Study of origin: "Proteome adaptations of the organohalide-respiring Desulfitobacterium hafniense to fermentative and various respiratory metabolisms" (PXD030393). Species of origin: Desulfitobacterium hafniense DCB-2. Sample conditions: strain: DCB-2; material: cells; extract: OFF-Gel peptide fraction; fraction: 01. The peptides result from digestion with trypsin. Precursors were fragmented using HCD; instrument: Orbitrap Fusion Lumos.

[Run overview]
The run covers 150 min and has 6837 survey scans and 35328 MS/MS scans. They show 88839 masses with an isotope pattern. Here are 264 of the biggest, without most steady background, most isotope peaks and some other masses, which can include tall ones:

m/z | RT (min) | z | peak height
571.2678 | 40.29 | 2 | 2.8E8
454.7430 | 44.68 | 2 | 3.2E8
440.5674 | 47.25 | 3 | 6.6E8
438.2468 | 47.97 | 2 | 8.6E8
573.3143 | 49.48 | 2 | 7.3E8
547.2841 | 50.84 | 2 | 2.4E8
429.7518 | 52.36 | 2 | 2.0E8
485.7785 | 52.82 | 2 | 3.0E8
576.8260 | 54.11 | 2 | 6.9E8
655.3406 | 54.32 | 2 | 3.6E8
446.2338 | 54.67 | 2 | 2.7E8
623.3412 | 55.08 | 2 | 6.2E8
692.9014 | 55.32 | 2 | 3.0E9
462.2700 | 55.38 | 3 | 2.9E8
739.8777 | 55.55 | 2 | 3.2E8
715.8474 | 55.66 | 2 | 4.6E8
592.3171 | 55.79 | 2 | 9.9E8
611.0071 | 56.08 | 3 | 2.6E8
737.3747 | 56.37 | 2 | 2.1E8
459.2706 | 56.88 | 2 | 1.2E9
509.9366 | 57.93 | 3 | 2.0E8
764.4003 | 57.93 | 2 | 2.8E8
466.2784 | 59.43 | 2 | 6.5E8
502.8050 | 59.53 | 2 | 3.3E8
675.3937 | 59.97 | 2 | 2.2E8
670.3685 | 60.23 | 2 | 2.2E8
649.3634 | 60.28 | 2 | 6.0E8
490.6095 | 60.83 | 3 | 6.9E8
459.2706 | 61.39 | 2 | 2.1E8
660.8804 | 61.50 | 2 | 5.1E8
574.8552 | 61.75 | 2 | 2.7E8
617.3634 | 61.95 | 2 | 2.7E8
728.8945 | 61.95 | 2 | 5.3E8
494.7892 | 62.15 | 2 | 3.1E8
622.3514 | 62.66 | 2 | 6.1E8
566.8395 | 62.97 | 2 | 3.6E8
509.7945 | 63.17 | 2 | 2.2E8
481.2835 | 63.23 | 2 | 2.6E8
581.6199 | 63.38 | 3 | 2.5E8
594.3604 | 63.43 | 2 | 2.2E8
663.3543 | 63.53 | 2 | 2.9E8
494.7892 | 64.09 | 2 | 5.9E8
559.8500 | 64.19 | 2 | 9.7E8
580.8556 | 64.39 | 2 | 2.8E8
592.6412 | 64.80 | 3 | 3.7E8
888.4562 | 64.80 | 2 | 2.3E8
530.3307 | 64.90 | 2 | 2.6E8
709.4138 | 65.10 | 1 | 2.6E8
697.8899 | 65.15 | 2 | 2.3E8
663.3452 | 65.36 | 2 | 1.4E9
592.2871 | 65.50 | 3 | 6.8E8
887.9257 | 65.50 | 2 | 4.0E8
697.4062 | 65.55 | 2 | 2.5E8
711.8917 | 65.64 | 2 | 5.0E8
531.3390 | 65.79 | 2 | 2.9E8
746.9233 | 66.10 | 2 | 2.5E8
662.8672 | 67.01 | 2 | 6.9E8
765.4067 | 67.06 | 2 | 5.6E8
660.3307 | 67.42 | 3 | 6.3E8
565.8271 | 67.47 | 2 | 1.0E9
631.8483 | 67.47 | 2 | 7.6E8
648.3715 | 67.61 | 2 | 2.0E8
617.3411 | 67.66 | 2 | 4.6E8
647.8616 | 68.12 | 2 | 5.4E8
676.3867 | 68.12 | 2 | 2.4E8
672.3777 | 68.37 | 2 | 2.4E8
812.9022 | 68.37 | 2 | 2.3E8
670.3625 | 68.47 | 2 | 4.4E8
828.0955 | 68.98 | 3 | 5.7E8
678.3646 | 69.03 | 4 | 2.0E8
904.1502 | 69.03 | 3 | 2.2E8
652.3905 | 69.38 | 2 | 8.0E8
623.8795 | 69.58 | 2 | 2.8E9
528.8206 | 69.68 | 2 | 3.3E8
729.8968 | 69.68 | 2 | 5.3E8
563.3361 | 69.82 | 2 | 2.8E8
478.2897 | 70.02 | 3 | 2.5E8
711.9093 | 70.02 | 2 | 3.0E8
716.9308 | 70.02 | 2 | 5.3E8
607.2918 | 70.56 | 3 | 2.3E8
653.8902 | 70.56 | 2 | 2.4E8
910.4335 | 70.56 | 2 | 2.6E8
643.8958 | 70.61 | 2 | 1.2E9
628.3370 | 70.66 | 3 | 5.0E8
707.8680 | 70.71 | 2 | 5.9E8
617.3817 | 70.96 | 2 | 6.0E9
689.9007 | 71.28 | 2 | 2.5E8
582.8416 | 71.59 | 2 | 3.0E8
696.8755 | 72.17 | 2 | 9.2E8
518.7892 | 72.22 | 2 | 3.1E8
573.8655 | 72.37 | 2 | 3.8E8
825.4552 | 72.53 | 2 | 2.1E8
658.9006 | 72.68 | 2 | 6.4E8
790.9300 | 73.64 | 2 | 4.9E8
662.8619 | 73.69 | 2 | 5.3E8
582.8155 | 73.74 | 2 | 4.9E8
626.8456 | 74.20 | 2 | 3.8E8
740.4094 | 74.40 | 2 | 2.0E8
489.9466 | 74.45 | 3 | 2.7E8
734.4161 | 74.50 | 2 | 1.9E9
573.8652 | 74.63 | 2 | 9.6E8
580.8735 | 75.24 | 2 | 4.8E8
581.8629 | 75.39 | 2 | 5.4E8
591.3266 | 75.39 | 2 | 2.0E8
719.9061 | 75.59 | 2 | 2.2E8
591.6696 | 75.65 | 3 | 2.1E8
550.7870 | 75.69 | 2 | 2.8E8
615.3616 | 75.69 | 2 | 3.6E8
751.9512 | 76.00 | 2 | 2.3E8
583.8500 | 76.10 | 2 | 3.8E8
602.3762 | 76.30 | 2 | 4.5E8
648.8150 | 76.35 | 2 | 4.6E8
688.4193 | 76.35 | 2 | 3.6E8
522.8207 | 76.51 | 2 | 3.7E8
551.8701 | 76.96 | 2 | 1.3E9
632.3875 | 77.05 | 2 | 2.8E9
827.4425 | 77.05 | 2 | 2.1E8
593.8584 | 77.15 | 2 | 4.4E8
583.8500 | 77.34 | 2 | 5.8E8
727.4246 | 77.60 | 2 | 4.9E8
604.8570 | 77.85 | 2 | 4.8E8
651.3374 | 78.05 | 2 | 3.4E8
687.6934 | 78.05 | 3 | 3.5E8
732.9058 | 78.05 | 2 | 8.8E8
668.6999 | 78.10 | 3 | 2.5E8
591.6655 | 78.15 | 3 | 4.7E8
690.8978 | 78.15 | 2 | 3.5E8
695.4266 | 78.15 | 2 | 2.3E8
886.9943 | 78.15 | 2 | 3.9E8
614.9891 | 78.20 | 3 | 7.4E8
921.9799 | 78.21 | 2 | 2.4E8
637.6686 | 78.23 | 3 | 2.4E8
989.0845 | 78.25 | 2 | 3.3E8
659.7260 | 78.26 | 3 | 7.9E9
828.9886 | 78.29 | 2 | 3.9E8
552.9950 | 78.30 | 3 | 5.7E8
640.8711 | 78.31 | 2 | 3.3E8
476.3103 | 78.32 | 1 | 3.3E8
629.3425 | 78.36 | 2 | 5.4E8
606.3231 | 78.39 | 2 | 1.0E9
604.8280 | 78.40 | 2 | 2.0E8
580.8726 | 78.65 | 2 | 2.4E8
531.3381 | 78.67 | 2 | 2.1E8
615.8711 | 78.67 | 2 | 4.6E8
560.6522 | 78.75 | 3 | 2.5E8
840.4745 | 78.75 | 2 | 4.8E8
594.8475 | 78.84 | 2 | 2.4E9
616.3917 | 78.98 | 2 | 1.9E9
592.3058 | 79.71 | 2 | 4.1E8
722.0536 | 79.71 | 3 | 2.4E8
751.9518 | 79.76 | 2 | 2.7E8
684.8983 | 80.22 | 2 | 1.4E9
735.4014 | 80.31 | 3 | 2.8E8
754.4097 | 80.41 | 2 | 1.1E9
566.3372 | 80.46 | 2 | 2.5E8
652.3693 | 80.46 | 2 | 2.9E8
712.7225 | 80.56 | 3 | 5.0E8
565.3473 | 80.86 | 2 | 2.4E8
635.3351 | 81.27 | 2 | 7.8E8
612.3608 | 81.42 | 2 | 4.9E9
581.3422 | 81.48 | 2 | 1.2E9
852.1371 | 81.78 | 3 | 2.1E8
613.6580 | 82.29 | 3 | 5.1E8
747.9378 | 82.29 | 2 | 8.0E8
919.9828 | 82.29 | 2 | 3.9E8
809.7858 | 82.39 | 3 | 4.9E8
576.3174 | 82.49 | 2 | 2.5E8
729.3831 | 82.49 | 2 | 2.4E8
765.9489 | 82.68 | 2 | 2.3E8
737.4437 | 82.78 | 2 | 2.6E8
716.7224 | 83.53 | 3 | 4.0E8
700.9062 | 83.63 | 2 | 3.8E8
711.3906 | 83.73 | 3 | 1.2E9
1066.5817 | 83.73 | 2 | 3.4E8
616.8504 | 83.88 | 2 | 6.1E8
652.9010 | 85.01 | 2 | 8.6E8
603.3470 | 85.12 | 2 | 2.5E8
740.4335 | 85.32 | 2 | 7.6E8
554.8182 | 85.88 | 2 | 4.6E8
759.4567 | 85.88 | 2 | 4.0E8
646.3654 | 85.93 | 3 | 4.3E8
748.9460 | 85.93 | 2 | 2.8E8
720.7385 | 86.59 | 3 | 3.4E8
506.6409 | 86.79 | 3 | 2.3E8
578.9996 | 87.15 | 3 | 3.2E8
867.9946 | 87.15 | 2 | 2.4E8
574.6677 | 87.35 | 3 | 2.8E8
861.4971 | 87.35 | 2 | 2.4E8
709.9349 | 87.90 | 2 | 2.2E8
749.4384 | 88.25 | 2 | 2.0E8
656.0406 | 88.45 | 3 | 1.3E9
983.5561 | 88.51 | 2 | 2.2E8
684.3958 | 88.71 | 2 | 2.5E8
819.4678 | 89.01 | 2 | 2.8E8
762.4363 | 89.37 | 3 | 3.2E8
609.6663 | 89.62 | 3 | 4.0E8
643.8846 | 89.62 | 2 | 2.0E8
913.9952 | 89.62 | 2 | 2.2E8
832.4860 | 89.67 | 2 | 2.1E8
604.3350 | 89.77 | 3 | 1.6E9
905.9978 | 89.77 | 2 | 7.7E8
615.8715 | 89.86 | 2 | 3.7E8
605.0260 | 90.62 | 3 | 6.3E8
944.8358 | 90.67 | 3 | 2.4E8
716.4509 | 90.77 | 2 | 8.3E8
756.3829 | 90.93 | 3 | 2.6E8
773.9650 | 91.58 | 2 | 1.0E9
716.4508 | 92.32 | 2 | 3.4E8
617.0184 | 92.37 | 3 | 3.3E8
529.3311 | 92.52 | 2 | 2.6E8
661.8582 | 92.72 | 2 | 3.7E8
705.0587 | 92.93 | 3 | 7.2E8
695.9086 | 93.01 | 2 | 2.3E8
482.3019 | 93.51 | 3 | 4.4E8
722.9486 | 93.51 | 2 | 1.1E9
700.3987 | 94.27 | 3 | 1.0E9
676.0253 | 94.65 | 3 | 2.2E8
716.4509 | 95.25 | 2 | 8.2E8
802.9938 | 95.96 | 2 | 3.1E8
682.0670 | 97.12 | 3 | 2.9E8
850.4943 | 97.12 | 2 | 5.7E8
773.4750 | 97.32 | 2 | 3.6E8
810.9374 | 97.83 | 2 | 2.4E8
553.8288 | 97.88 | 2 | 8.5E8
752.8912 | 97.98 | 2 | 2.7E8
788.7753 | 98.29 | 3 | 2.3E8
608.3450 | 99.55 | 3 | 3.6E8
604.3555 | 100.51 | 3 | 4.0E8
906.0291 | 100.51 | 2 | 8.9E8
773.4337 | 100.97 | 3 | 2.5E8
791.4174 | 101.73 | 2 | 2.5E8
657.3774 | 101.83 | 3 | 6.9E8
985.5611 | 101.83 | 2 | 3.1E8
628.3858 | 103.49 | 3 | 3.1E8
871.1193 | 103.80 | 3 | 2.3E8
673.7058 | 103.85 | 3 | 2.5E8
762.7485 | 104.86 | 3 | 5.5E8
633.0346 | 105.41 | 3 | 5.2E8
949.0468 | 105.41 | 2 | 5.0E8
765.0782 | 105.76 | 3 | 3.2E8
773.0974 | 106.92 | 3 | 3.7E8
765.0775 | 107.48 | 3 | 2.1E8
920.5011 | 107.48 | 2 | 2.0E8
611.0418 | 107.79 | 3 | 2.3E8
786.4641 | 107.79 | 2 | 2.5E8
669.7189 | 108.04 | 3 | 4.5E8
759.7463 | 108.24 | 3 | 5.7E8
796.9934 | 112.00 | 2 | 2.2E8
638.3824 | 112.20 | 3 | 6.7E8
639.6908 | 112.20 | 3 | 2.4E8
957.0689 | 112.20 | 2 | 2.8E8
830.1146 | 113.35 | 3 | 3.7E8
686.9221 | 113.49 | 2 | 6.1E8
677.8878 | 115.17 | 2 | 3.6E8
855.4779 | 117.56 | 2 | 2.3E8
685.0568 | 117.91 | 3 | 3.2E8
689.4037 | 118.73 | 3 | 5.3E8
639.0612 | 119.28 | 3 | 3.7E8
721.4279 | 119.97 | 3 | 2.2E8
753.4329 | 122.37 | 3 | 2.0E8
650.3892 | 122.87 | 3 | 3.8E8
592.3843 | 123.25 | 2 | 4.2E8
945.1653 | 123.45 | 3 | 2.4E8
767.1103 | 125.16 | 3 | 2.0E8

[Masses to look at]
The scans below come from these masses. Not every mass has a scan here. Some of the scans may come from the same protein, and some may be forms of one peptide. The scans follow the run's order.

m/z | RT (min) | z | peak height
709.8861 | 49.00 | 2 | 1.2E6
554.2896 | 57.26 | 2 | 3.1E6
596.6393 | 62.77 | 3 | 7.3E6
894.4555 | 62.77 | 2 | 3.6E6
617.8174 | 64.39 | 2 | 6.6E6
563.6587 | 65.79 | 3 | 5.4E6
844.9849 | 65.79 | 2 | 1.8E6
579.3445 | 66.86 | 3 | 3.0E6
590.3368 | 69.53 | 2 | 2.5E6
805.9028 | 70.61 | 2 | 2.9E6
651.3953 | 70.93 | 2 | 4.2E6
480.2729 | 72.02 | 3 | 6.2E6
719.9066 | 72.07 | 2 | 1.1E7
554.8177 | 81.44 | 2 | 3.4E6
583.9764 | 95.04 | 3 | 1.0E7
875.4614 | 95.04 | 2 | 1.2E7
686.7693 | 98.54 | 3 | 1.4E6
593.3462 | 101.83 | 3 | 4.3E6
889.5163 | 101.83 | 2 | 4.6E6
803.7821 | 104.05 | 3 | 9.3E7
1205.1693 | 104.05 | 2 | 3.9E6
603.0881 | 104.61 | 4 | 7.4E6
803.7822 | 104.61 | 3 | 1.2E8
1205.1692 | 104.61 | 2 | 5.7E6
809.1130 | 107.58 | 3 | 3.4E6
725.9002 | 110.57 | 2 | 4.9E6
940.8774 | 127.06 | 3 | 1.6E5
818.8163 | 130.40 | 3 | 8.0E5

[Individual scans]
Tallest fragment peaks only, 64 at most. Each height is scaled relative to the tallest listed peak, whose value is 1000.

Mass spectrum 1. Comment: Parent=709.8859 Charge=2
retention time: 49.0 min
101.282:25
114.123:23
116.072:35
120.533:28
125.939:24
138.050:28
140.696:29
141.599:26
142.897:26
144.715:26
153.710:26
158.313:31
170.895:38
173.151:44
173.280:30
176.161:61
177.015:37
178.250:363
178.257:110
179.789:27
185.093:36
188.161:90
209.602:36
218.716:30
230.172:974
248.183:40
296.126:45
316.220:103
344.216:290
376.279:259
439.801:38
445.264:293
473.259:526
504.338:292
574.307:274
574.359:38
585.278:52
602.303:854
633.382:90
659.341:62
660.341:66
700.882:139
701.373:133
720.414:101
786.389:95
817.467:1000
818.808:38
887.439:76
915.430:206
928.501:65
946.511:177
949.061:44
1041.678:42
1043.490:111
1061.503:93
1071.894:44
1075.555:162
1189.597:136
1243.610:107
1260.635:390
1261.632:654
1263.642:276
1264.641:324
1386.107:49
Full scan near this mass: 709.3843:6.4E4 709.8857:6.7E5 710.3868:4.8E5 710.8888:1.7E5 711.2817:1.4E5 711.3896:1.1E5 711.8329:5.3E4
Top candidate: (tmt)-NEEPSEQK(tmt)
Estimated confidence: 99%
Fragment assignments:
  376.279 y1
  504.338 y2
  633.382 y3
  720.414 y4
  817.467 y5
  946.511 y6
  1075.555 y7
  344.216 b1
  473.259 b2
  602.303 b3
  786.389 b5
  915.430 b6
  1043.490 b7
  928.501 y6-H2O
  585.278 b3-NH3
  316.220 a1
  445.264 a2
  574.307 a3
  887.439 a6
  700.882 precursor-H2O^2
  701.373 precursor-NH3^2
  185.093 internal PS
  230.172 whole tag

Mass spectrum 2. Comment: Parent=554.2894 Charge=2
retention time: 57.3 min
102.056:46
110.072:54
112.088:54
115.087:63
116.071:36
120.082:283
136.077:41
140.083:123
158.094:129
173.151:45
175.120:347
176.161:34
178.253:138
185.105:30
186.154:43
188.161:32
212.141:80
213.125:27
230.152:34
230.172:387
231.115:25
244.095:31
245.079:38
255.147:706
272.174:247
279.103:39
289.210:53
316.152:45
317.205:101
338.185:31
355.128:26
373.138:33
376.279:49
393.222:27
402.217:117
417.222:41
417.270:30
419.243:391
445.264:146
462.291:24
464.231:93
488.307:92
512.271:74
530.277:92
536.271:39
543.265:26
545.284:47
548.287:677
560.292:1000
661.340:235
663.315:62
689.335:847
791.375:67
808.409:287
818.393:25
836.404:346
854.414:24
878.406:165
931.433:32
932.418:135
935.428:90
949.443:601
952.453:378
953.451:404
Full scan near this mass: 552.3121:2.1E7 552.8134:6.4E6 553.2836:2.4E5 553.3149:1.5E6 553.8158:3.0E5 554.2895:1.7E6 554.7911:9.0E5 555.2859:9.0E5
Top candidate: (tmt)-SQDEFPR
Estimated confidence: 99%
Fragment assignments:
  175.120 y1
  272.174 y2
  419.243 y3
  548.287 y4
  663.315 y5
  791.375 y6
  317.205 b1
  445.264 b2
  560.292 b3
  689.335 b4
  836.404 b5
  158.094 y1-NH3
  255.147 y2-NH3
  402.217 y3-NH3
  530.277 y4-H2O
  543.265 b3-NH3
  818.393 b5-H2O
  289.210 a1
  417.270 a2
  661.340 a4
  808.409 a5
  545.284 precursor-H2O^2
  244.095 internal QD
  245.079 internal DE
  355.128 internal QDE-H2O
  373.138 internal QDE
  102.056 imm(E)
  112.088 imm(R-NH3)
  120.082 imm(F)
  230.172 whole tag

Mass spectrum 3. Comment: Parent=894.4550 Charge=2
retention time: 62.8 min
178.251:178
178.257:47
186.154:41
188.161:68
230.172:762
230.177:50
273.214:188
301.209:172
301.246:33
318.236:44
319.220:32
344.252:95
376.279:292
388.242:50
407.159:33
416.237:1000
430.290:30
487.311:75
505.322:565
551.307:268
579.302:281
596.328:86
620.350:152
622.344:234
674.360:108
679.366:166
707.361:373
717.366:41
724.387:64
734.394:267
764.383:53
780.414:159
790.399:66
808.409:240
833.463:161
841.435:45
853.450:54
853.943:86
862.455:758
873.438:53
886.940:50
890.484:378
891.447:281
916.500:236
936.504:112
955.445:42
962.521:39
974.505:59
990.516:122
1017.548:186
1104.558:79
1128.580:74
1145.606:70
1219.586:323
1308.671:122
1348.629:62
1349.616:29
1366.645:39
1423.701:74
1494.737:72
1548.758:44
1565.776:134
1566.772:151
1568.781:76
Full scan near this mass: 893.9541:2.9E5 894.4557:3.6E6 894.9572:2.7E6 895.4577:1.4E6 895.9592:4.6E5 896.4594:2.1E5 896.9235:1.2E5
Top candidate: (tmt)-ADYQTM(ox)VNDEK(tmt)
Estimated confidence: 99%
Fragment assignments:
  376.279 y1
  505.322 y2
  620.350 y3
  734.394 y4
  833.463 y5
  301.209 b1
  416.237 b2
  579.302 b3
  707.361 b4
  808.409 b5
  955.445 b6
  487.311 y2-H2O
  717.366 y4-NH3
  916.500 y6-CH4SO
  1017.548 y7-CH4SO
  1145.606 y8-CH4SO
  1308.671 y9-CH4SO
  1423.701 y10-CH4SO
  790.399 b5-H2O
  891.447 b6-CH4SO
  990.516 b7-CH4SO
  1104.558 b8-CH4SO
  1219.586 b9-CH4SO
  1348.629 b10-CH4SO
  273.214 a1
  388.242 a2
  551.307 a3
  679.366 a4
  780.414 a5
  862.455 precursor-CH4SO^2
  407.159 internal DYQ
  230.172 whole tag

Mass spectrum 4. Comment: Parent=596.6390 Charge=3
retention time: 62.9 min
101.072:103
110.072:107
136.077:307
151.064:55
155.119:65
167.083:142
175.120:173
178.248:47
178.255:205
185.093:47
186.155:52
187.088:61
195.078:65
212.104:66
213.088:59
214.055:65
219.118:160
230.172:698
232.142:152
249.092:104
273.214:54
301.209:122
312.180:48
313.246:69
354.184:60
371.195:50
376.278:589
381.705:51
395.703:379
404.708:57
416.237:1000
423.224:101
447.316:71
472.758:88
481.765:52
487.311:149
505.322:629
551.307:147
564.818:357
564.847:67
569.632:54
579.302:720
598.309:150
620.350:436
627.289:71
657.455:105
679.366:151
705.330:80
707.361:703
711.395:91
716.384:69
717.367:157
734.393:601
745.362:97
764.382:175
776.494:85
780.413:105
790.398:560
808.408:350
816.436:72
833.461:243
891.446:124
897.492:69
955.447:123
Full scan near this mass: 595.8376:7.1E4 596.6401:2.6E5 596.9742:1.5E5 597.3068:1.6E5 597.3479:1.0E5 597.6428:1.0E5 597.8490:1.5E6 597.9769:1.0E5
The same neutral mass as scan 3, in a different charge state and at about the same time. Recurring here: that scan's b4, b5, b6, y1, y2, y3, y4 and y5.
Top candidate: (tmt)-ADYQTM(ox)VNDEK(tmt)
Estimated confidence: 99%
Fragment assignments:
  376.278 y1
  505.322 y2
  620.350 y3
  734.393 y4
  833.461 y5
  301.209 b1
  416.237 b2
  579.302 b3
  707.361 b4
  808.408 b5
  955.447 b6
  487.311 y2-H2O
  716.384 y4-H2O
  717.367 y4-NH3
  816.436 y5-NH3
  790.398 b5-H2O
  891.446 b6-CH4SO
  273.214 a1
  551.307 a3
  679.366 a4
  780.413 a5
  249.092 internal TM(ox)
  101.072 imm(Q)
  136.077 imm(Y)
  230.172 whole tag

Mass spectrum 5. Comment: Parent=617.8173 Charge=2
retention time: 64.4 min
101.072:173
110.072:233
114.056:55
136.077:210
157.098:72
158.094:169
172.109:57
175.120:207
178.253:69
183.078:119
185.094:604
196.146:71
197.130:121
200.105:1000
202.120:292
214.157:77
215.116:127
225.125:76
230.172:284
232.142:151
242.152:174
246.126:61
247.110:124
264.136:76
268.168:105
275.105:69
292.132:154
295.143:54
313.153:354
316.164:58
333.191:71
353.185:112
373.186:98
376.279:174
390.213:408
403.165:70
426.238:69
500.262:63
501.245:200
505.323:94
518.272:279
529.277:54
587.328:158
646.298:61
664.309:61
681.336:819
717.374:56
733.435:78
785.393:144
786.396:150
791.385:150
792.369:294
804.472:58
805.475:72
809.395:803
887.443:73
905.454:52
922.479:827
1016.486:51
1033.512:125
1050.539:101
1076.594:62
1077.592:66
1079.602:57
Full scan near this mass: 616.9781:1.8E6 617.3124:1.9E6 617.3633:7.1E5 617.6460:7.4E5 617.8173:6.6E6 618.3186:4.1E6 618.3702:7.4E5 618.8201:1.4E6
Top candidate: (ac)-AAQLQYQGTGR
Estimated confidence: 99%
Fragment assignments:
  175.120 y1
  232.142 y2
  333.191 y3
  390.213 y4
  518.272 y5
  681.336 y6
  809.395 y7
  922.479 y8
  1050.539 y9
  114.056 b1
  185.094 b2
  313.153 b3
  426.238 b4
  158.094 y1-NH3
  215.116 y2-NH3
  316.164 y3-NH3
  373.186 y4-NH3
  500.262 y5-H2O
  501.245 y5-NH3
  664.309 y6-NH3
  791.385 y7-H2O
  792.369 y7-NH3
  905.454 y8-NH3
  1033.512 y9-NH3
  295.143 b3-H2O
  157.098 a2
  172.109 internal AQ-CO
  200.105 internal AQ
  214.157 internal QL-CO
  242.152 internal QL
  264.136 internal QY-CO
  292.132 internal QY
  101.072 imm(Q)
  136.077 imm(Y)

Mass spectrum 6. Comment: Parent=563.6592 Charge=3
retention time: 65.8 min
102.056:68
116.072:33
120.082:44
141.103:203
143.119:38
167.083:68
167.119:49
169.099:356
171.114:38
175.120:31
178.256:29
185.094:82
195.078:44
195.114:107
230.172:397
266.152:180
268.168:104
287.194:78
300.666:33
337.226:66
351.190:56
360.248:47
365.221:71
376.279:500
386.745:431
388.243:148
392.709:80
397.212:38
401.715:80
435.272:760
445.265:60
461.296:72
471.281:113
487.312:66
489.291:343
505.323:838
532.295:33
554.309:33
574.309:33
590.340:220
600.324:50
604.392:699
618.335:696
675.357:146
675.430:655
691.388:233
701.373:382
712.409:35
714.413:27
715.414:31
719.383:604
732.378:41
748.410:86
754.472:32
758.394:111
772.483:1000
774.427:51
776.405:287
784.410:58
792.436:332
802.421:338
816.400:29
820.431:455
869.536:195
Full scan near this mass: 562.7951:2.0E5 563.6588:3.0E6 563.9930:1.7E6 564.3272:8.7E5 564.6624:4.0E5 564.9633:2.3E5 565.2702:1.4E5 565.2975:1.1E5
Top candidate: (tmt)-GTTETTPPAVEK(tmt)
Estimated confidence: 99%
Fragment assignments:
  376.279 y1
  505.323 y2
  604.392 y3
  675.430 y4
  772.483 y5
  386.745 y5^2
  869.536 y6
  435.272 y6^2
  287.194 b1
  388.243 b2
  489.291 b3
  618.335 b4
  719.383 b5
  820.431 b6
  487.312 y2-H2O
  754.472 y5-H2O
  471.281 b3-H2O
  600.324 b4-H2O
  701.373 b5-H2O
  802.421 b6-H2O
  360.248 a2
  461.296 a3
  590.340 a4
  691.388 a5
  792.436 a6
  141.103 internal PA-CO
  143.119 internal AV-CO
  167.119 internal PP-CO
  169.099 internal PA
  171.114 internal AV
  195.114 internal PP
  266.152 internal PPA
  268.168 internal PAV
  365.221 internal PPAV
  397.212 internal TTPP
  102.056 imm(E)
  230.172 whole tag

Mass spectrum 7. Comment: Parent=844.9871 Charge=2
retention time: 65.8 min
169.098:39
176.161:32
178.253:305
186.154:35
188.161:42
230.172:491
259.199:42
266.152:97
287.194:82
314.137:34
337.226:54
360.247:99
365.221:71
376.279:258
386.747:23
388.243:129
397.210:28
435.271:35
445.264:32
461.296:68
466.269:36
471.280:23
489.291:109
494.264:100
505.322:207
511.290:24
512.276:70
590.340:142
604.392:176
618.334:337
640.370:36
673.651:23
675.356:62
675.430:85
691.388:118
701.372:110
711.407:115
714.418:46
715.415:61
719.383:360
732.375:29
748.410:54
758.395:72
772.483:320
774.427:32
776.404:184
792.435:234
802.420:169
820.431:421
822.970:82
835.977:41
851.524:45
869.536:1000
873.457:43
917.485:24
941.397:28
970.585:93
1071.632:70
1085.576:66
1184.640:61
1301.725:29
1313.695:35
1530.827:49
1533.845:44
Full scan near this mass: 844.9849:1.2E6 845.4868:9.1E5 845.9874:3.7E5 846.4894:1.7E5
Same neutral mass as scan 6, in a different charge state and at about the same time. Shared peaks include scan 6's b6, y1, y2, y3, y4, y5, y6 and y6^2.
Top candidate: (tmt)-GTTETTPPAVEK(tmt)
Estimated confidence: 99%
Fragment assignments:
  376.279 y1
  505.322 y2
  604.392 y3
  675.430 y4
  772.483 y5
  869.536 y6
  435.271 y6^2
  970.585 y7
  1071.632 y8
  1301.725 y10
  287.194 b1
  388.243 b2
  489.291 b3
  618.334 b4
  719.383 b5
  820.431 b6
  917.485 b7
  1085.576 b9
  1184.640 b10
  1313.695 b11
  851.524 y6-H2O
  471.280 b3-H2O
  701.372 b5-H2O
  802.420 b6-H2O
  259.199 a1
  360.247 a2
  461.296 a3
  590.340 a4
  691.388 a5
  792.435 a6
  835.977 precursor-H2O^2
  169.098 internal PA
  266.152 internal PPA
  365.221 internal PPAV
  397.210 internal TTPP
  494.264 internal PPAVE
  230.172 whole tag

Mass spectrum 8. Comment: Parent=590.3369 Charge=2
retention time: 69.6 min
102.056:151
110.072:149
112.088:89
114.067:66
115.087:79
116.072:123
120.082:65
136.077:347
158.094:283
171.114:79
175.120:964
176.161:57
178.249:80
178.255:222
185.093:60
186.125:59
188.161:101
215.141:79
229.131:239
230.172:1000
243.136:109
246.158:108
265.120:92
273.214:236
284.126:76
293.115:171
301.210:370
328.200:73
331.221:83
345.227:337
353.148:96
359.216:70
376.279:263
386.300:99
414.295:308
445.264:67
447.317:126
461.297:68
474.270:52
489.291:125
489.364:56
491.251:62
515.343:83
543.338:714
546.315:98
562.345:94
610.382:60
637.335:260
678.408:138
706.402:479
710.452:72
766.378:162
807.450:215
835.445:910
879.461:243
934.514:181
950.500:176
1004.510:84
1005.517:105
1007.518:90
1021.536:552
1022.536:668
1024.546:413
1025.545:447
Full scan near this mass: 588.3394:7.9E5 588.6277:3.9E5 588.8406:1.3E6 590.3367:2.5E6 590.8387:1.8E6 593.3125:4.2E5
Top candidate: (tmt)-AIEYEVAR
Estimated confidence: 99%
Fragment assignments:
  175.120 y1
  246.158 y2
  345.227 y3
  474.270 y4
  637.335 y5
  766.378 y6
  879.461 y7
  301.210 b1
  414.295 b2
  543.338 b3
  706.402 b4
  835.445 b5
  934.514 b6
  158.094 y1-NH3
  229.131 y2-NH3
  328.200 y3-NH3
  273.214 a1
  386.300 a2
  515.343 a3
  678.408 a4
  807.450 a5
  171.114 internal VA
  215.141 internal IE-CO
  243.136 internal IE
  265.120 internal EY-CO
  293.115 internal EY
  102.056 imm(E)
  112.088 imm(R-NH3)
  136.077 imm(Y)
  230.172 whole tag

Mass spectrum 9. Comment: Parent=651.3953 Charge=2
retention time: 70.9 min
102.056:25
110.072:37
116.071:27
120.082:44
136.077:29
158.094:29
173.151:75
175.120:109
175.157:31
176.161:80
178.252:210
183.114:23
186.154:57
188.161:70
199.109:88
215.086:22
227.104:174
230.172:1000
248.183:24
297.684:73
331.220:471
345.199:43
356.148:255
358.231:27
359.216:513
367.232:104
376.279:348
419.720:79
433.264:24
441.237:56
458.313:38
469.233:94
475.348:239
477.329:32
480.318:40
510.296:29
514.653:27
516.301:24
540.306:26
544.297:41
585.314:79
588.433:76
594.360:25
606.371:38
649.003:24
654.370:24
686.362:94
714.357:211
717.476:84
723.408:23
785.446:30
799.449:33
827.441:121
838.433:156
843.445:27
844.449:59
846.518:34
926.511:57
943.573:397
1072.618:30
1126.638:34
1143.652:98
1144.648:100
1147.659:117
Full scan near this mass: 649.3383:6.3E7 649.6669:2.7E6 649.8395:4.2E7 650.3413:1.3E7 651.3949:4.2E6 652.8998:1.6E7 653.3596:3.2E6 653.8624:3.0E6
Top candidate: (tmt)-EPEEIVK(tmt)
Estimated confidence: 99%
Fragment assignments:
  376.279 y1
  475.348 y2
  588.433 y3
  717.476 y4
  846.518 y5
  943.573 y6
  359.216 b1
  585.314 b3
  714.357 b4
  827.441 b5
  926.511 b6
  331.220 a1
  686.362 a4
  799.449 a5
  356.148 internal PEE
  469.233 internal PEEI
  102.056 imm(E)
  230.172 whole tag

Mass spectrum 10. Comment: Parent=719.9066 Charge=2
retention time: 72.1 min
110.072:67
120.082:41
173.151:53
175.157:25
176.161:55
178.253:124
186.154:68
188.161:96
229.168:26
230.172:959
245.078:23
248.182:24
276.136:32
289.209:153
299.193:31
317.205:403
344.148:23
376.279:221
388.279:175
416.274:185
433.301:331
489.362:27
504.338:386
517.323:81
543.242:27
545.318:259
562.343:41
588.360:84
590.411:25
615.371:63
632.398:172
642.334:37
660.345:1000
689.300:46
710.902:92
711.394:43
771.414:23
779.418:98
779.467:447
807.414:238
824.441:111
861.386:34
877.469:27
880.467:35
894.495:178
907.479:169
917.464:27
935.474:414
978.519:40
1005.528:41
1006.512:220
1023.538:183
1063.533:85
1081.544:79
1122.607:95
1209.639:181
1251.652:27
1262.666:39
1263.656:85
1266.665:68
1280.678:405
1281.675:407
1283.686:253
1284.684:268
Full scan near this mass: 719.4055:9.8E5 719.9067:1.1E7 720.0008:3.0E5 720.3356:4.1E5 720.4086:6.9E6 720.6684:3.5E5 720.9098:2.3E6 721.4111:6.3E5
Top candidate: (tmt)-SVEDFQAGK(tmt)
Estimated confidence: 99%
Fragment assignments:
  376.279 y1
  433.301 y2
  504.338 y3
  632.398 y4
  779.467 y5
  894.495 y6
  1023.538 y7
  1122.607 y8
  317.205 b1
  416.274 b2
  545.318 b3
  660.345 b4
  807.414 b5
  935.474 b6
  1006.512 b7
  1063.533 b8
  615.371 y4-NH3
  877.469 y6-NH3
  1005.528 y7-H2O
  642.334 b4-H2O
  917.464 b6-H2O
  289.209 a1
  388.279 a2
  517.323 a3
  779.418 a5
  907.479 a6
  978.519 a7
  710.902 precursor-H2O^2
  711.394 precursor-NH3^2
  245.078 internal ED
  276.136 internal FQ
  344.148 internal VED
  120.082 imm(F)
  230.172 whole tag

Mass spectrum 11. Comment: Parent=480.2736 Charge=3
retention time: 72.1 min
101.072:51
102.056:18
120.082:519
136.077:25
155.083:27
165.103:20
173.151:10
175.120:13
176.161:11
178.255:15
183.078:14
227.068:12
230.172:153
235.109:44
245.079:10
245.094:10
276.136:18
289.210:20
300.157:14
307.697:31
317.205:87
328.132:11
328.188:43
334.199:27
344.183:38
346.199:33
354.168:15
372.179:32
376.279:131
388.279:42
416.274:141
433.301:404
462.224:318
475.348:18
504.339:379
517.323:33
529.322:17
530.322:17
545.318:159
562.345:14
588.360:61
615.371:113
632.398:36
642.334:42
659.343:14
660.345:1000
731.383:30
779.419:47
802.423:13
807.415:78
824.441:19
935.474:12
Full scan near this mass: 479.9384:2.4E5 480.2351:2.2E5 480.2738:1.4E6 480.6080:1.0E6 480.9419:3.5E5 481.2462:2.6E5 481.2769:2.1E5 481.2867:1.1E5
Same neutral mass as scan 10, at another charge and at about the same time. Recurring here: that scan's b3, b4, b5, b6, y1, y2, y3 and y4.
Top candidate: (tmt)-SVEDFQAGK(tmt)
Estimated confidence: 99%
Fragment assignments:
  376.279 y1
  433.301 y2
  504.339 y3
  632.398 y4
  317.205 b1
  416.274 b2
  545.318 b3
  660.345 b4
  807.415 b5
  935.474 b6
  615.371 y4-NH3
  642.334 b4-H2O
  289.210 a1
  388.279 a2
  517.323 a3
  779.419 a5
  227.068 internal ED-H2O
  245.079 internal ED
  276.136 internal FQ
  101.072 imm(Q)
  102.056 imm(E)
  120.082 imm(F)
  230.172 whole tag

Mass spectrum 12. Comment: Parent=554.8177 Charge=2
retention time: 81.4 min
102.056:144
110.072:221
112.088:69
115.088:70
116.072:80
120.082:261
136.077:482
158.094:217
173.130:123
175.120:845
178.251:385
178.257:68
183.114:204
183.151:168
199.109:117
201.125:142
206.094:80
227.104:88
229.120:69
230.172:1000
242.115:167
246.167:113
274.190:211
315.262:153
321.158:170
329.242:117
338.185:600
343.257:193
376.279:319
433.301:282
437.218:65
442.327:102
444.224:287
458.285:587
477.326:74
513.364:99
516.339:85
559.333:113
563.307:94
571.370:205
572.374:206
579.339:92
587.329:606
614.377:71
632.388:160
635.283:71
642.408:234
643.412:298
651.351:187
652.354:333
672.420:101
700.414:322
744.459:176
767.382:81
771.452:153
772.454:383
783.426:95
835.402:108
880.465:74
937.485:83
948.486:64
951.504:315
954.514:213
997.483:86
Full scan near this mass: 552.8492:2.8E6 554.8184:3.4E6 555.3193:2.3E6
Top candidate: (tmt)-VIEEAYR
Estimated confidence: 80%
Fragment assignments:
  175.120 y1
  338.185 y2
  329.242 b1
  442.327 b2
  571.370 b3
  700.414 b4
  771.452 b5
  158.094 y1-NH3
  321.158 y2-NH3
  672.420 a4
  102.056 imm(E)
  112.088 imm(R-NH3)
  136.077 imm(Y)
  230.172 whole tag

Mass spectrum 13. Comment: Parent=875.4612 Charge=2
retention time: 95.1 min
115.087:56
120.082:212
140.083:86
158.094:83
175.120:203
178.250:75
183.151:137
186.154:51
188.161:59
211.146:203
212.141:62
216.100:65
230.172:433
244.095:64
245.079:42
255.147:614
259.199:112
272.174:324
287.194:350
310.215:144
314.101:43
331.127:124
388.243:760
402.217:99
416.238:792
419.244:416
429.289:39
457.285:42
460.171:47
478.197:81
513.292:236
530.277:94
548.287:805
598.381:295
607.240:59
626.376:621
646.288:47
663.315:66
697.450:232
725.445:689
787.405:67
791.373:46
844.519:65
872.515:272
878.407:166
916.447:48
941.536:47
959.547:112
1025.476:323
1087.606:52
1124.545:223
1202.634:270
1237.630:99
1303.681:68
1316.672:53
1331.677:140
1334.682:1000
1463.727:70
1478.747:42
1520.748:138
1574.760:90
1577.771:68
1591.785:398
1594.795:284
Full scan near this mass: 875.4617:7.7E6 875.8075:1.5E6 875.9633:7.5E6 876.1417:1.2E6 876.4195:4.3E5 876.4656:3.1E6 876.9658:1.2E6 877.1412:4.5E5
Compared with scan 2, this peptide measures about 642.34 Da heavier. The peaks in common include that scan's y1, y2, y3, y4, y5 and y6. Shifted by that mass: that scan's b1 to 959.547 (b7 here), b2 to 1087.606 (b8 here), b3 to 1202.634 (b9 here), b4 to 1331.677 (b10 here), b5 to 1478.747 (b11 here).
Top candidate: (tmt)-GEPLVFSQDEFPR
Estimated confidence: 99%
Fragment assignments:
  175.120 y1
  272.174 y2
  419.244 y3
  548.287 y4
  663.315 y5
  791.373 y6
  878.407 y7
  1025.476 y8
  1124.545 y9
  1237.630 y10
  1334.682 y11
  1463.727 y12
  287.194 b1
  416.238 b2
  513.292 b3
  626.376 b4
  725.445 b5
  872.515 b6
  959.547 b7
  1087.606 b8
  1202.634 b9
  1331.677 b10
  1478.747 b11
  158.094 y1-NH3
  255.147 y2-NH3
  402.217 y3-NH3
  530.277 y4-H2O
  646.288 y5-NH3
  1316.672 y11-H2O
  941.536 b7-H2O
  259.199 a1
  388.243 a2
  598.381 a4
  697.450 a5
  844.519 a6
  1303.681 a10
  183.151 internal PL-CO
  211.146 internal PL
  216.100 internal SQ
  244.095 internal QD
  245.079 internal DE
  310.215 internal PLV
  331.127 internal SQD
  457.285 internal PLVF
  460.171 internal SQDE
  478.197 internal FSQD
  120.082 imm(F)
  230.172 whole tag

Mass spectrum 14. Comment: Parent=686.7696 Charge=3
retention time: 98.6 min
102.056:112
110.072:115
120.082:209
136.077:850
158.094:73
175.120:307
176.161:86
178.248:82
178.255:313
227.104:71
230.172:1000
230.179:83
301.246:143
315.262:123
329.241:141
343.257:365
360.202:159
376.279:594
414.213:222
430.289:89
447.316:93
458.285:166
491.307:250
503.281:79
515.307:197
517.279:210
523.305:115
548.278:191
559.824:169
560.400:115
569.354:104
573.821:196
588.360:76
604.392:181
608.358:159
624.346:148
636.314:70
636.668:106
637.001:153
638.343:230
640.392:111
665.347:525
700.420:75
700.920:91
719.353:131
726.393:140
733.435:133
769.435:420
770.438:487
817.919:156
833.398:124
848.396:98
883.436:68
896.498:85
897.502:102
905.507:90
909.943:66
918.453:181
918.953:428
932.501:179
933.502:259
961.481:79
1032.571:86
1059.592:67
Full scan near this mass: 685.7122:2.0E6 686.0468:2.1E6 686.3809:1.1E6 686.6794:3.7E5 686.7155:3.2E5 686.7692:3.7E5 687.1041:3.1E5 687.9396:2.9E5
Top candidate: (tmt)-EK(tmt)AEELGLAVLAK(tmt)
Estimated confidence: 90%
Fragment assignments:
  376.279 y1
  447.316 y2
  560.400 y3
  523.305 b5^2
  608.358 b7^2
  700.420 b9^2
  430.289 y2-NH3
  102.056 imm(E)
  230.172 whole tag
  700.920 b9^2 iso1
Probable second peptide in the scan: (tmt)-IPEAEYVQYEIDK(tmt)/3 at m/z 685.71, with y2 491.307, b3 569.354, y3 604.392, b4 640.392, y4 733.435, b5 769.435, y5 896.498, b6 932.501

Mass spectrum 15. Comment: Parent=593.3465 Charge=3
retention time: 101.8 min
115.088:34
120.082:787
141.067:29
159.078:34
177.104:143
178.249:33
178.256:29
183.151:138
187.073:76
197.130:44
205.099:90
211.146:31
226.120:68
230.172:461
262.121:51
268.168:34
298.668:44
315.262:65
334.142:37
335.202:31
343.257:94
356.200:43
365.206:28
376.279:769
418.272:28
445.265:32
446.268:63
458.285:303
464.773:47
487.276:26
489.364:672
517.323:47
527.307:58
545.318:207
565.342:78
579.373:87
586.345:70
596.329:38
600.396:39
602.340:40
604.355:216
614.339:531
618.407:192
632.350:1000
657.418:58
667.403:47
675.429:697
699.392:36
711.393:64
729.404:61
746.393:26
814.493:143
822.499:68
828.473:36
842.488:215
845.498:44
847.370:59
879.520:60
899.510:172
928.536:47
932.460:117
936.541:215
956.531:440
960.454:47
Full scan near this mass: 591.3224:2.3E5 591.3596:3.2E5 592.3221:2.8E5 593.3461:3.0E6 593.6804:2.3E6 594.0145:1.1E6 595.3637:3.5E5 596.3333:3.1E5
Top candidate: (tmt)-LDSSPIGGFGELK(tmt)
Estimated confidence: 99%
Fragment assignments:
  376.279 y1
  489.364 y2
  618.407 y3
  675.429 y4
  822.499 y5
  879.520 y6
  936.541 y7
  343.257 b1
  458.285 b2
  545.318 b3
  632.350 b4
  729.404 b5
  842.488 b6
  899.510 b7
  956.531 b8
  600.396 y3-H2O
  657.418 y4-H2O
  527.307 b3-H2O
  614.339 b4-H2O
  711.393 b5-H2O
  315.262 a1
  517.323 a3
  604.355 a4
  814.493 a6
  928.536 a8
  159.078 internal GE-CO
  177.104 internal GF-CO
  183.151 internal PI-CO
  187.073 internal GE
  205.099 internal GF
  211.146 internal PI
  262.121 internal GGF
  268.168 internal PIG
  334.142 internal FGE
  120.082 imm(F)
  230.172 whole tag

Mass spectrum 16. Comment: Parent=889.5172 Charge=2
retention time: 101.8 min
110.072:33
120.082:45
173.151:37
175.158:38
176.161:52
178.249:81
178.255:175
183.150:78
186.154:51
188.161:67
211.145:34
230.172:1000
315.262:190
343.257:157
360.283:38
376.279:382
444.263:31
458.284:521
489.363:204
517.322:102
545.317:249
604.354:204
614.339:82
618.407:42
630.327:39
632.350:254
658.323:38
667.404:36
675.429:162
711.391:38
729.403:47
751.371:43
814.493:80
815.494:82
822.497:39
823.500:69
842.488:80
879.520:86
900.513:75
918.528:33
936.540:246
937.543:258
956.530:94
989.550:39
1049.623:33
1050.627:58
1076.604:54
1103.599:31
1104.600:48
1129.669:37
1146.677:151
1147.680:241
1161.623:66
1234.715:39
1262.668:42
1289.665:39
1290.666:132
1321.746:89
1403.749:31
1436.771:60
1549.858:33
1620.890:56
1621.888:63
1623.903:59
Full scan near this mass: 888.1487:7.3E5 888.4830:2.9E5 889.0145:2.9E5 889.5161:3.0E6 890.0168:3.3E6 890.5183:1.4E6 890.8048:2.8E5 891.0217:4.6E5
The same neutral mass as scan 15, at another charge and at about the same time. The peaks in common include scan 15's b8, y1, y2, y3, y4, y5, y6 and y7.
Top candidate: (tmt)-LDSSPIGGFGELK(tmt)
Estimated confidence: 99%
Fragment assignments:
  376.279 y1
  489.363 y2
  618.407 y3
  675.429 y4
  822.497 y5
  879.520 y6
  936.540 y7
  1049.623 y8
  1146.677 y9
  343.257 b1
  458.284 b2
  545.317 b3
  632.350 b4
  729.403 b5
  842.488 b6
  956.530 b8
  1103.599 b9
  1289.665 b11
  918.528 y7-H2O
  614.339 b4-H2O
  711.391 b5-H2O
  315.262 a1
  517.322 a3
  604.354 a4
  814.493 a6
  183.150 internal PI-CO
  211.145 internal PI
  120.082 imm(F)
  230.172 whole tag
  815.494 a6 iso1
  937.543 y7 iso1

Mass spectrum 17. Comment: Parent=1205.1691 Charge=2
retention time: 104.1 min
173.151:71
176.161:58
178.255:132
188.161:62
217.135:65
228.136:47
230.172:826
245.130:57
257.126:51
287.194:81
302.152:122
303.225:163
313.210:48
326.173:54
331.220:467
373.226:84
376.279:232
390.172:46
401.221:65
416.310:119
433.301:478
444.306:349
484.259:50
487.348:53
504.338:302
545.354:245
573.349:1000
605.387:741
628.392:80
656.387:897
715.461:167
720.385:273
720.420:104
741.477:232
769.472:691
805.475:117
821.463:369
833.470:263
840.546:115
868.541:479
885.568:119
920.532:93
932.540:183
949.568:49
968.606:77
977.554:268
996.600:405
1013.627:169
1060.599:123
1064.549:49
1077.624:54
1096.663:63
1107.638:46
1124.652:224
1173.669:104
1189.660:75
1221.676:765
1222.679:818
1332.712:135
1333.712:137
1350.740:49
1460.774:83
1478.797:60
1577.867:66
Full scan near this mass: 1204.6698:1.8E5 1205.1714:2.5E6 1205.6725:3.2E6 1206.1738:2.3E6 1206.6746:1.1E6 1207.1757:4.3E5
Top candidate: (tmt)-TLEM(ox)IVQQPFGVTDTAGK(tmt)
Estimated confidence: 99%
Fragment assignments:
  376.279 y1
  433.301 y2
  504.338 y3
  605.387 y4
  720.420 y5
  821.463 y6
  920.532 y7
  977.554 y8
  1221.676 y10
  331.220 b1
  444.306 b2
  573.349 b3
  720.385 b4
  833.470 b5
  932.540 b6
  1060.599 b7
  1332.712 y11-NH3
  1460.774 y12-NH3
  656.387 b4-CH4SO
  769.472 b5-CH4SO
  868.541 b6-CH4SO
  996.600 b7-CH4SO
  1124.652 b8-CH4SO
  303.225 a1
  416.310 a2
  545.354 a3
  805.475 a5
  217.135 internal PF-CO
  228.136 internal VQ
  245.130 internal PF
  257.126 internal QQ
  302.152 internal PFG
  390.172 internal LEM(ox)
  401.221 internal PFGV
  230.172 whole tag
  1222.679 y10 iso1
  1333.712 y11-NH3 iso1

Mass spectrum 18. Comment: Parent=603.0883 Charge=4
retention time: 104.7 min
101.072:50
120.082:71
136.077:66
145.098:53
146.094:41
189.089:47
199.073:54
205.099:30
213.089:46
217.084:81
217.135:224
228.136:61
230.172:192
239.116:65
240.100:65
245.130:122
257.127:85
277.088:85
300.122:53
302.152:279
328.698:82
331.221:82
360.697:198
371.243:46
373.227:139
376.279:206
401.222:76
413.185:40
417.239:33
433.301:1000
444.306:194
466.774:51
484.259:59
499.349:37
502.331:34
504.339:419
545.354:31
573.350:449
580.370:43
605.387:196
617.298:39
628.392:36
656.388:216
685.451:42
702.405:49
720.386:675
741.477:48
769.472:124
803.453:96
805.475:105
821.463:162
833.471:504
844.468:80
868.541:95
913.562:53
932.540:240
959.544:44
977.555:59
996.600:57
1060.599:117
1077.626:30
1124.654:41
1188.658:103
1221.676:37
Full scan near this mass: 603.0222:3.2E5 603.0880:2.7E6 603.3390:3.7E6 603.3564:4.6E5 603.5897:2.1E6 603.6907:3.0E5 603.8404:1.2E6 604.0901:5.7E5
The same neutral mass as scan 17, in a different charge state. Shared peaks include scan 17's b7, y1, y2, y3, y4, y6, y8 and y10.
Top candidate: (tmt)-TLEM(ox)IVQQPFGVTDTAGK(tmt)
Estimated confidence: 99%
Fragment assignments:
  376.279 y1
  433.301 y2
  504.339 y3
  605.387 y4
  821.463 y6
  977.555 y8
  1221.676 y10
  331.221 b1
  444.306 b2
  573.350 b3
  720.386 b4
  833.471 b5
  932.540 b6
  1060.599 b7
  1188.658 b8
  702.405 y5-H2O
  803.453 y6-H2O
  959.544 y8-H2O
  656.388 b4-CH4SO
  769.472 b5-CH4SO
  868.541 b6-CH4SO
  996.600 b7-CH4SO
  1124.654 b8-CH4SO
  545.354 a3
  805.475 a5
  189.089 internal TD-CO
  199.073 internal TD-H2O
  205.099 internal FG
  217.084 internal TD
  217.135 internal PF-CO
  228.136 internal VQ
  245.130 internal PF
  257.127 internal QQ
  277.088 internal EM(ox)
  302.152 internal PFG
  401.222 internal PFGV
  617.298 internal PFGVTD
  101.072 imm(Q)
  120.082 imm(F)
  230.172 whole tag

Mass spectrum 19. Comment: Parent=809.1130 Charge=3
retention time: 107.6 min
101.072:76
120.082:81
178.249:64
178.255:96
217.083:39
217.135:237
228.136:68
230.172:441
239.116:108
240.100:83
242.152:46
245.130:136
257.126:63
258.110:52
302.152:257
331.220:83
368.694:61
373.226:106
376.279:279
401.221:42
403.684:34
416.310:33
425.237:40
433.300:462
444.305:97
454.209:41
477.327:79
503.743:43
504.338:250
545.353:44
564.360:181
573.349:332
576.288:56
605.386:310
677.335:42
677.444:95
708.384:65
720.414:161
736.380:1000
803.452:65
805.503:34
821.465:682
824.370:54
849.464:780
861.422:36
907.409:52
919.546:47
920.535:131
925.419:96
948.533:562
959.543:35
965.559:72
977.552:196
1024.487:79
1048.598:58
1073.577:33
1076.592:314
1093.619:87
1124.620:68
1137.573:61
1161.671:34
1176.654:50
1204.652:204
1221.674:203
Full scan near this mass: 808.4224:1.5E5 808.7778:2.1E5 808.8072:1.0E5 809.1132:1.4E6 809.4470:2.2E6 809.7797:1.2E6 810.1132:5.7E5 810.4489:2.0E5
Against scan 18, this peptide measures about 15.99 Da heavier. Shared peaks include that scan's b3, y1, y2, y3, y4, y6, y8 and y10. Moved by the same mass: that scan's b4 to 736.380, b5 to 849.464, b6 to 948.533, b7 to 1076.592, b8 to 1204.652.
Top candidate: (tmt)-TLEM(diox)IVQQPFGVTDTAGK(tmt)
Estimated confidence: 90%
Fragment assignments:
  376.279 y1
  433.300 y2
  504.338 y3
  605.386 y4
  720.414 y5
  821.465 y6
  920.535 y7
  977.552 y8
  1124.620 y9
  1221.674 y10
  331.220 b1
  444.305 b2
  573.349 b3
  736.380 b4
  849.464 b5
  948.533 b6
  1076.592 b7
  1204.652 b8
  803.452 y6-H2O
  959.543 y8-H2O
  416.310 a2
  545.353 a3
  708.384 a4
  1048.598 a7
  1176.654 a8
  217.083 internal TD
  217.135 internal PF-CO
  228.136 internal VQ
  245.130 internal PF
  257.126 internal QQ
  302.152 internal PFG
  401.221 internal PFGV
  101.072 imm(Q)
  120.082 imm(F)
  230.172 whole tag

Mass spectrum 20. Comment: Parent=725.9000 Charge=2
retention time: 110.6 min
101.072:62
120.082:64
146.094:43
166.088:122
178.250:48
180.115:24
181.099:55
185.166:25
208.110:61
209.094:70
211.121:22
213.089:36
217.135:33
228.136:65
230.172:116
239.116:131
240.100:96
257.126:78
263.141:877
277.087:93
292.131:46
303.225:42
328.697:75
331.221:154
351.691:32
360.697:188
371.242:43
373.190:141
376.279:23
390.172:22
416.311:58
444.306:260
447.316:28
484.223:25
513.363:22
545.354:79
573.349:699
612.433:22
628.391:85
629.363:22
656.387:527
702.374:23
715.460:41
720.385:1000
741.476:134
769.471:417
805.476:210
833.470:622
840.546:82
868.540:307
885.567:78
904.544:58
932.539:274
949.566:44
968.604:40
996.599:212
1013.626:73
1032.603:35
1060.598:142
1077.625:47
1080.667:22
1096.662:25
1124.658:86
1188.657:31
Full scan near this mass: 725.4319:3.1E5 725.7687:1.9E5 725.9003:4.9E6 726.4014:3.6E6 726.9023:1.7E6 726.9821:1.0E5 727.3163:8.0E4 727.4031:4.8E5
Relative to scan 17, this peptide measures about 958.54 Da lighter. The peaks in common include scan 17's b1, b2, b3, b4, b5, b6 and b7. Moved by the same mass: scan 17's y10 to 263.141 (y2 here).
Top candidate: (tmt)-TLEM(ox)IVQQPF
Estimated confidence: 99%
Fragment assignments:
  166.088 y1
  263.141 y2
  331.221 b1
  444.306 b2
  573.349 b3
  720.385 b4
  833.470 b5
  932.539 b6
  1060.598 b7
  1188.657 b8
  373.190 y3-H2O
  656.387 b4-CH4SO
  702.374 b4-H2O
  769.471 b5-CH4SO
  868.540 b6-CH4SO
  996.599 b7-CH4SO
  1124.658 b8-CH4SO
  303.225 a1
  416.311 a2
  545.354 a3
  805.476 a5
  904.544 a6
  1032.603 a7
  228.136 internal VQ
  257.126 internal QQ
  277.087 internal EM(ox)
  390.172 internal LEM(ox)
  101.072 imm(Q)
  120.082 imm(F)
  230.172 whole tag

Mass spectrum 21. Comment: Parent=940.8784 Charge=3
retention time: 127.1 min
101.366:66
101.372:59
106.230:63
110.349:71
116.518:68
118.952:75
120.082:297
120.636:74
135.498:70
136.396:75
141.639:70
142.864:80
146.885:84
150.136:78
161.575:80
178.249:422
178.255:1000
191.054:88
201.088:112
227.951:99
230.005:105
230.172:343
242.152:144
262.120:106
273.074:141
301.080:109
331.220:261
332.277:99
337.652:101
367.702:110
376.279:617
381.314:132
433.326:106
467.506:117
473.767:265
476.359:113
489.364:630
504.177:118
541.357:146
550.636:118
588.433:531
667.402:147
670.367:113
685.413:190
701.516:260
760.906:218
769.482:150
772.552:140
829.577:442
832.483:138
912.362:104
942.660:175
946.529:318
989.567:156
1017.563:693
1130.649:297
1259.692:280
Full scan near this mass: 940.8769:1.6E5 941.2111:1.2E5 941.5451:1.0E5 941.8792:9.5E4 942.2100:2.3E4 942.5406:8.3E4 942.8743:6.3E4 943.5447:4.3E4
Top candidate: (tmt)-TPLGSFGGALENFTGAELGAIVIK(tmt)
Estimated confidence: 99%
Fragment assignments:
  376.279 y1
  489.364 y2
  588.433 y3
  701.516 y4
  772.552 y5
  829.577 y6
  942.660 y7
  331.220 b1
  541.357 b3
  685.413 b5
  832.483 b6
  946.529 b8
  1017.563 b9
  1130.649 b10
  1259.692 b11
  667.402 b5-H2O
  989.567 a9
  201.088 internal AE
  242.152 internal GAL
  262.120 internal NF
  120.082 imm(F)
  230.172 whole tag

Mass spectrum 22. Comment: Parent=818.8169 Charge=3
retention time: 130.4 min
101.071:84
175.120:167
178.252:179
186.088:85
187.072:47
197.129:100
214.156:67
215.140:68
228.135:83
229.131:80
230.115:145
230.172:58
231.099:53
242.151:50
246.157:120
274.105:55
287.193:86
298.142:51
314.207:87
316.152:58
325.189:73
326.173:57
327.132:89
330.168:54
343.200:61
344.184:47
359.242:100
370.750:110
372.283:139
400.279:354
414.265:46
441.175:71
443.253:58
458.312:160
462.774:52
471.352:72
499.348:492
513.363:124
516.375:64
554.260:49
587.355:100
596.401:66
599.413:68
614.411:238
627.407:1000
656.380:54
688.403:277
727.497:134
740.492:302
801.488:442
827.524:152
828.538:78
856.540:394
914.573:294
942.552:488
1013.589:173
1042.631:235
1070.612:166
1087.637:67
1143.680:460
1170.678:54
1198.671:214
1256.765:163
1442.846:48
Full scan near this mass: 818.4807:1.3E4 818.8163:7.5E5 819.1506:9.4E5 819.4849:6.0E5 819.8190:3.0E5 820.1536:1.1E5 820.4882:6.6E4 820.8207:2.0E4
Top candidate: (tmt)-GLVQISDAGQLTQILTEVIAR
Estimated confidence: 99%
Fragment assignments:
  175.120 y1
  246.157 y2
  359.242 y3
  458.312 y4
  587.355 y5
  688.403 y6
  801.488 y7
  914.573 y8
  1042.631 y9
  1143.680 y10
  1256.765 y11
  287.193 b1
  400.279 b2
  499.348 b3
  627.407 b4
  740.492 b5
  827.524 b6
  942.552 b7
  1013.589 b8
  1070.612 b9
  1198.671 b10
  229.131 y2-NH3
  372.283 a2
  471.352 a3
  599.413 a4
  1170.678 a10
  186.088 internal GQ
  187.072 internal DA
  197.129 internal LT-H2O
  214.156 internal QI-CO
  215.140 internal LT
  228.135 internal VQ
  230.115 internal TQ
  231.099 internal TE
  242.151 internal QI
  274.105 internal SDA
  298.142 internal ISD-H2O
  316.152 internal ISD
  325.189 internal QLT-H2O
  326.173 internal LTE-H2O
  330.168 internal TEV
  343.200 internal QLT
  344.184 internal LTE
  443.253 internal LTEV
  101.071 imm(Q)
  230.172 whole tag

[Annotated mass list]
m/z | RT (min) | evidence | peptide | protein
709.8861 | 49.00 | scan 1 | (tmt)-NEEPSEQK(tmt) | DUF5671 domain-containing protein (B8FQ34)
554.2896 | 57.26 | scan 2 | (tmt)-SQDEFPR | Acetyl-CoA acetyltransferase (B8FXG1)
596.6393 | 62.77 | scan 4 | (tmt)-ADYQTM(ox)VNDEK(tmt) | DUF5671 domain-containing protein (B8FQ34)
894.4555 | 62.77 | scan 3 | (tmt)-ADYQTM(ox)VNDEK(tmt) | DUF5671 domain-containing protein (B8FQ34)
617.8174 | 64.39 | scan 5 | (ac)-AAQLQYQGTGR | rpsI
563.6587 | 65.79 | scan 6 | (tmt)-GTTETTPPAVEK(tmt) | DUF5671 domain-containing protein (B8FQ34)
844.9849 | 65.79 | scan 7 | (tmt)-GTTETTPPAVEK(tmt) | DUF5671 domain-containing protein (B8FQ34)
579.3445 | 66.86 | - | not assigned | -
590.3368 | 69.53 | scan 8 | (tmt)-AIEYEVAR | gatB
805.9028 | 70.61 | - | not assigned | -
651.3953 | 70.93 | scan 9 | (tmt)-EPEEIVK(tmt) | gatB
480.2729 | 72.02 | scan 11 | (tmt)-SVEDFQAGK(tmt) | gatB
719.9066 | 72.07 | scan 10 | (tmt)-SVEDFQAGK(tmt) | gatB
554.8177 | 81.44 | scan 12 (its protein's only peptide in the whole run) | (tmt)-VIEEAYR (uncertain) | queC1, if the peptide is right (rests on one peptide)
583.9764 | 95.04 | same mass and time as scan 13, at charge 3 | (tmt)-GEPLVFSQDEFPR | Acetyl-CoA acetyltransferase (B8FXG1)
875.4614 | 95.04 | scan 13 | (tmt)-GEPLVFSQDEFPR | Acetyl-CoA acetyltransferase (B8FXG1)
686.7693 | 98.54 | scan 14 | (tmt)-EK(tmt)AEELGLAVLAK(tmt) | Acetyl-CoA acetyltransferase (B8FXG1)
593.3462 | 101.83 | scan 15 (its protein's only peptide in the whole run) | (tmt)-LDSSPIGGFGELK(tmt) | Metallophosphoesterase (B8G2P4) (rests on one peptide)
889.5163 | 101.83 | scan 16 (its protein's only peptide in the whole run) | (tmt)-LDSSPIGGFGELK(tmt) | Metallophosphoesterase (B8G2P4) (rests on one peptide)
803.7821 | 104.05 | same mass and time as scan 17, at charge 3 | (tmt)-TLEM(ox)IVQQPFGVTDTAGK(tmt) | rpsI
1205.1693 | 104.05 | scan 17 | (tmt)-TLEM(ox)IVQQPFGVTDTAGK(tmt) | rpsI
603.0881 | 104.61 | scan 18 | (tmt)-TLEM(ox)IVQQPFGVTDTAGK(tmt) | rpsI
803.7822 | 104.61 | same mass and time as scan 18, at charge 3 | (tmt)-TLEM(ox)IVQQPFGVTDTAGK(tmt) | rpsI
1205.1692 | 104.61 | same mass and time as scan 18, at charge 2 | (tmt)-TLEM(ox)IVQQPFGVTDTAGK(tmt) | rpsI
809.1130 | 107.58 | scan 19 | (tmt)-TLEM(diox)IVQQPFGVTDTAGK(tmt) | rpsI
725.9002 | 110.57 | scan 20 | (tmt)-TLEM(ox)IVQQPF | rpsI
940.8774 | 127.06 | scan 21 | (tmt)-TPLGSFGGALENFTGAELGAIVIK(tmt) | Acetyl-CoA acetyltransferase (B8FXG1)
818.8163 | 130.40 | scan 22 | (tmt)-GLVQISDAGQLTQILTEVIAR | gatB

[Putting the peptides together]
- Scans 1, 3, 4, 6 and 7: 3 peptides of DUF5671 domain-containing protein (Dhaf_3477, B8FQ34). These scans cover residues 34-41, 100-111 and 118-128 of its 163 residues.
- Scans 2, 13, 14 and 21: 4 peptides of Acetyl-CoA acetyltransferase (Dhaf_2857, B8FXG1). These scans cover residues 12-35, 209-221 and 263-275 of its 392 residues.
- Scans 5, 17, 18, 19 and 20: 3 peptides of Small ribosomal subunit protein uS9 (rpsI, B8FW05). These scans cover residues 2-12 and 44-61 of its 131 residues.
- Scans 8, 9, 10, 11 and 22: 4 peptides of Aspartyl/glutamyl-tRNA(Asn/Gln) amidotransferase subunit B (gatB, B8FXM2). These scans cover residues 230-237, 405-411, 414-434 and 438-446 of its 481 residues.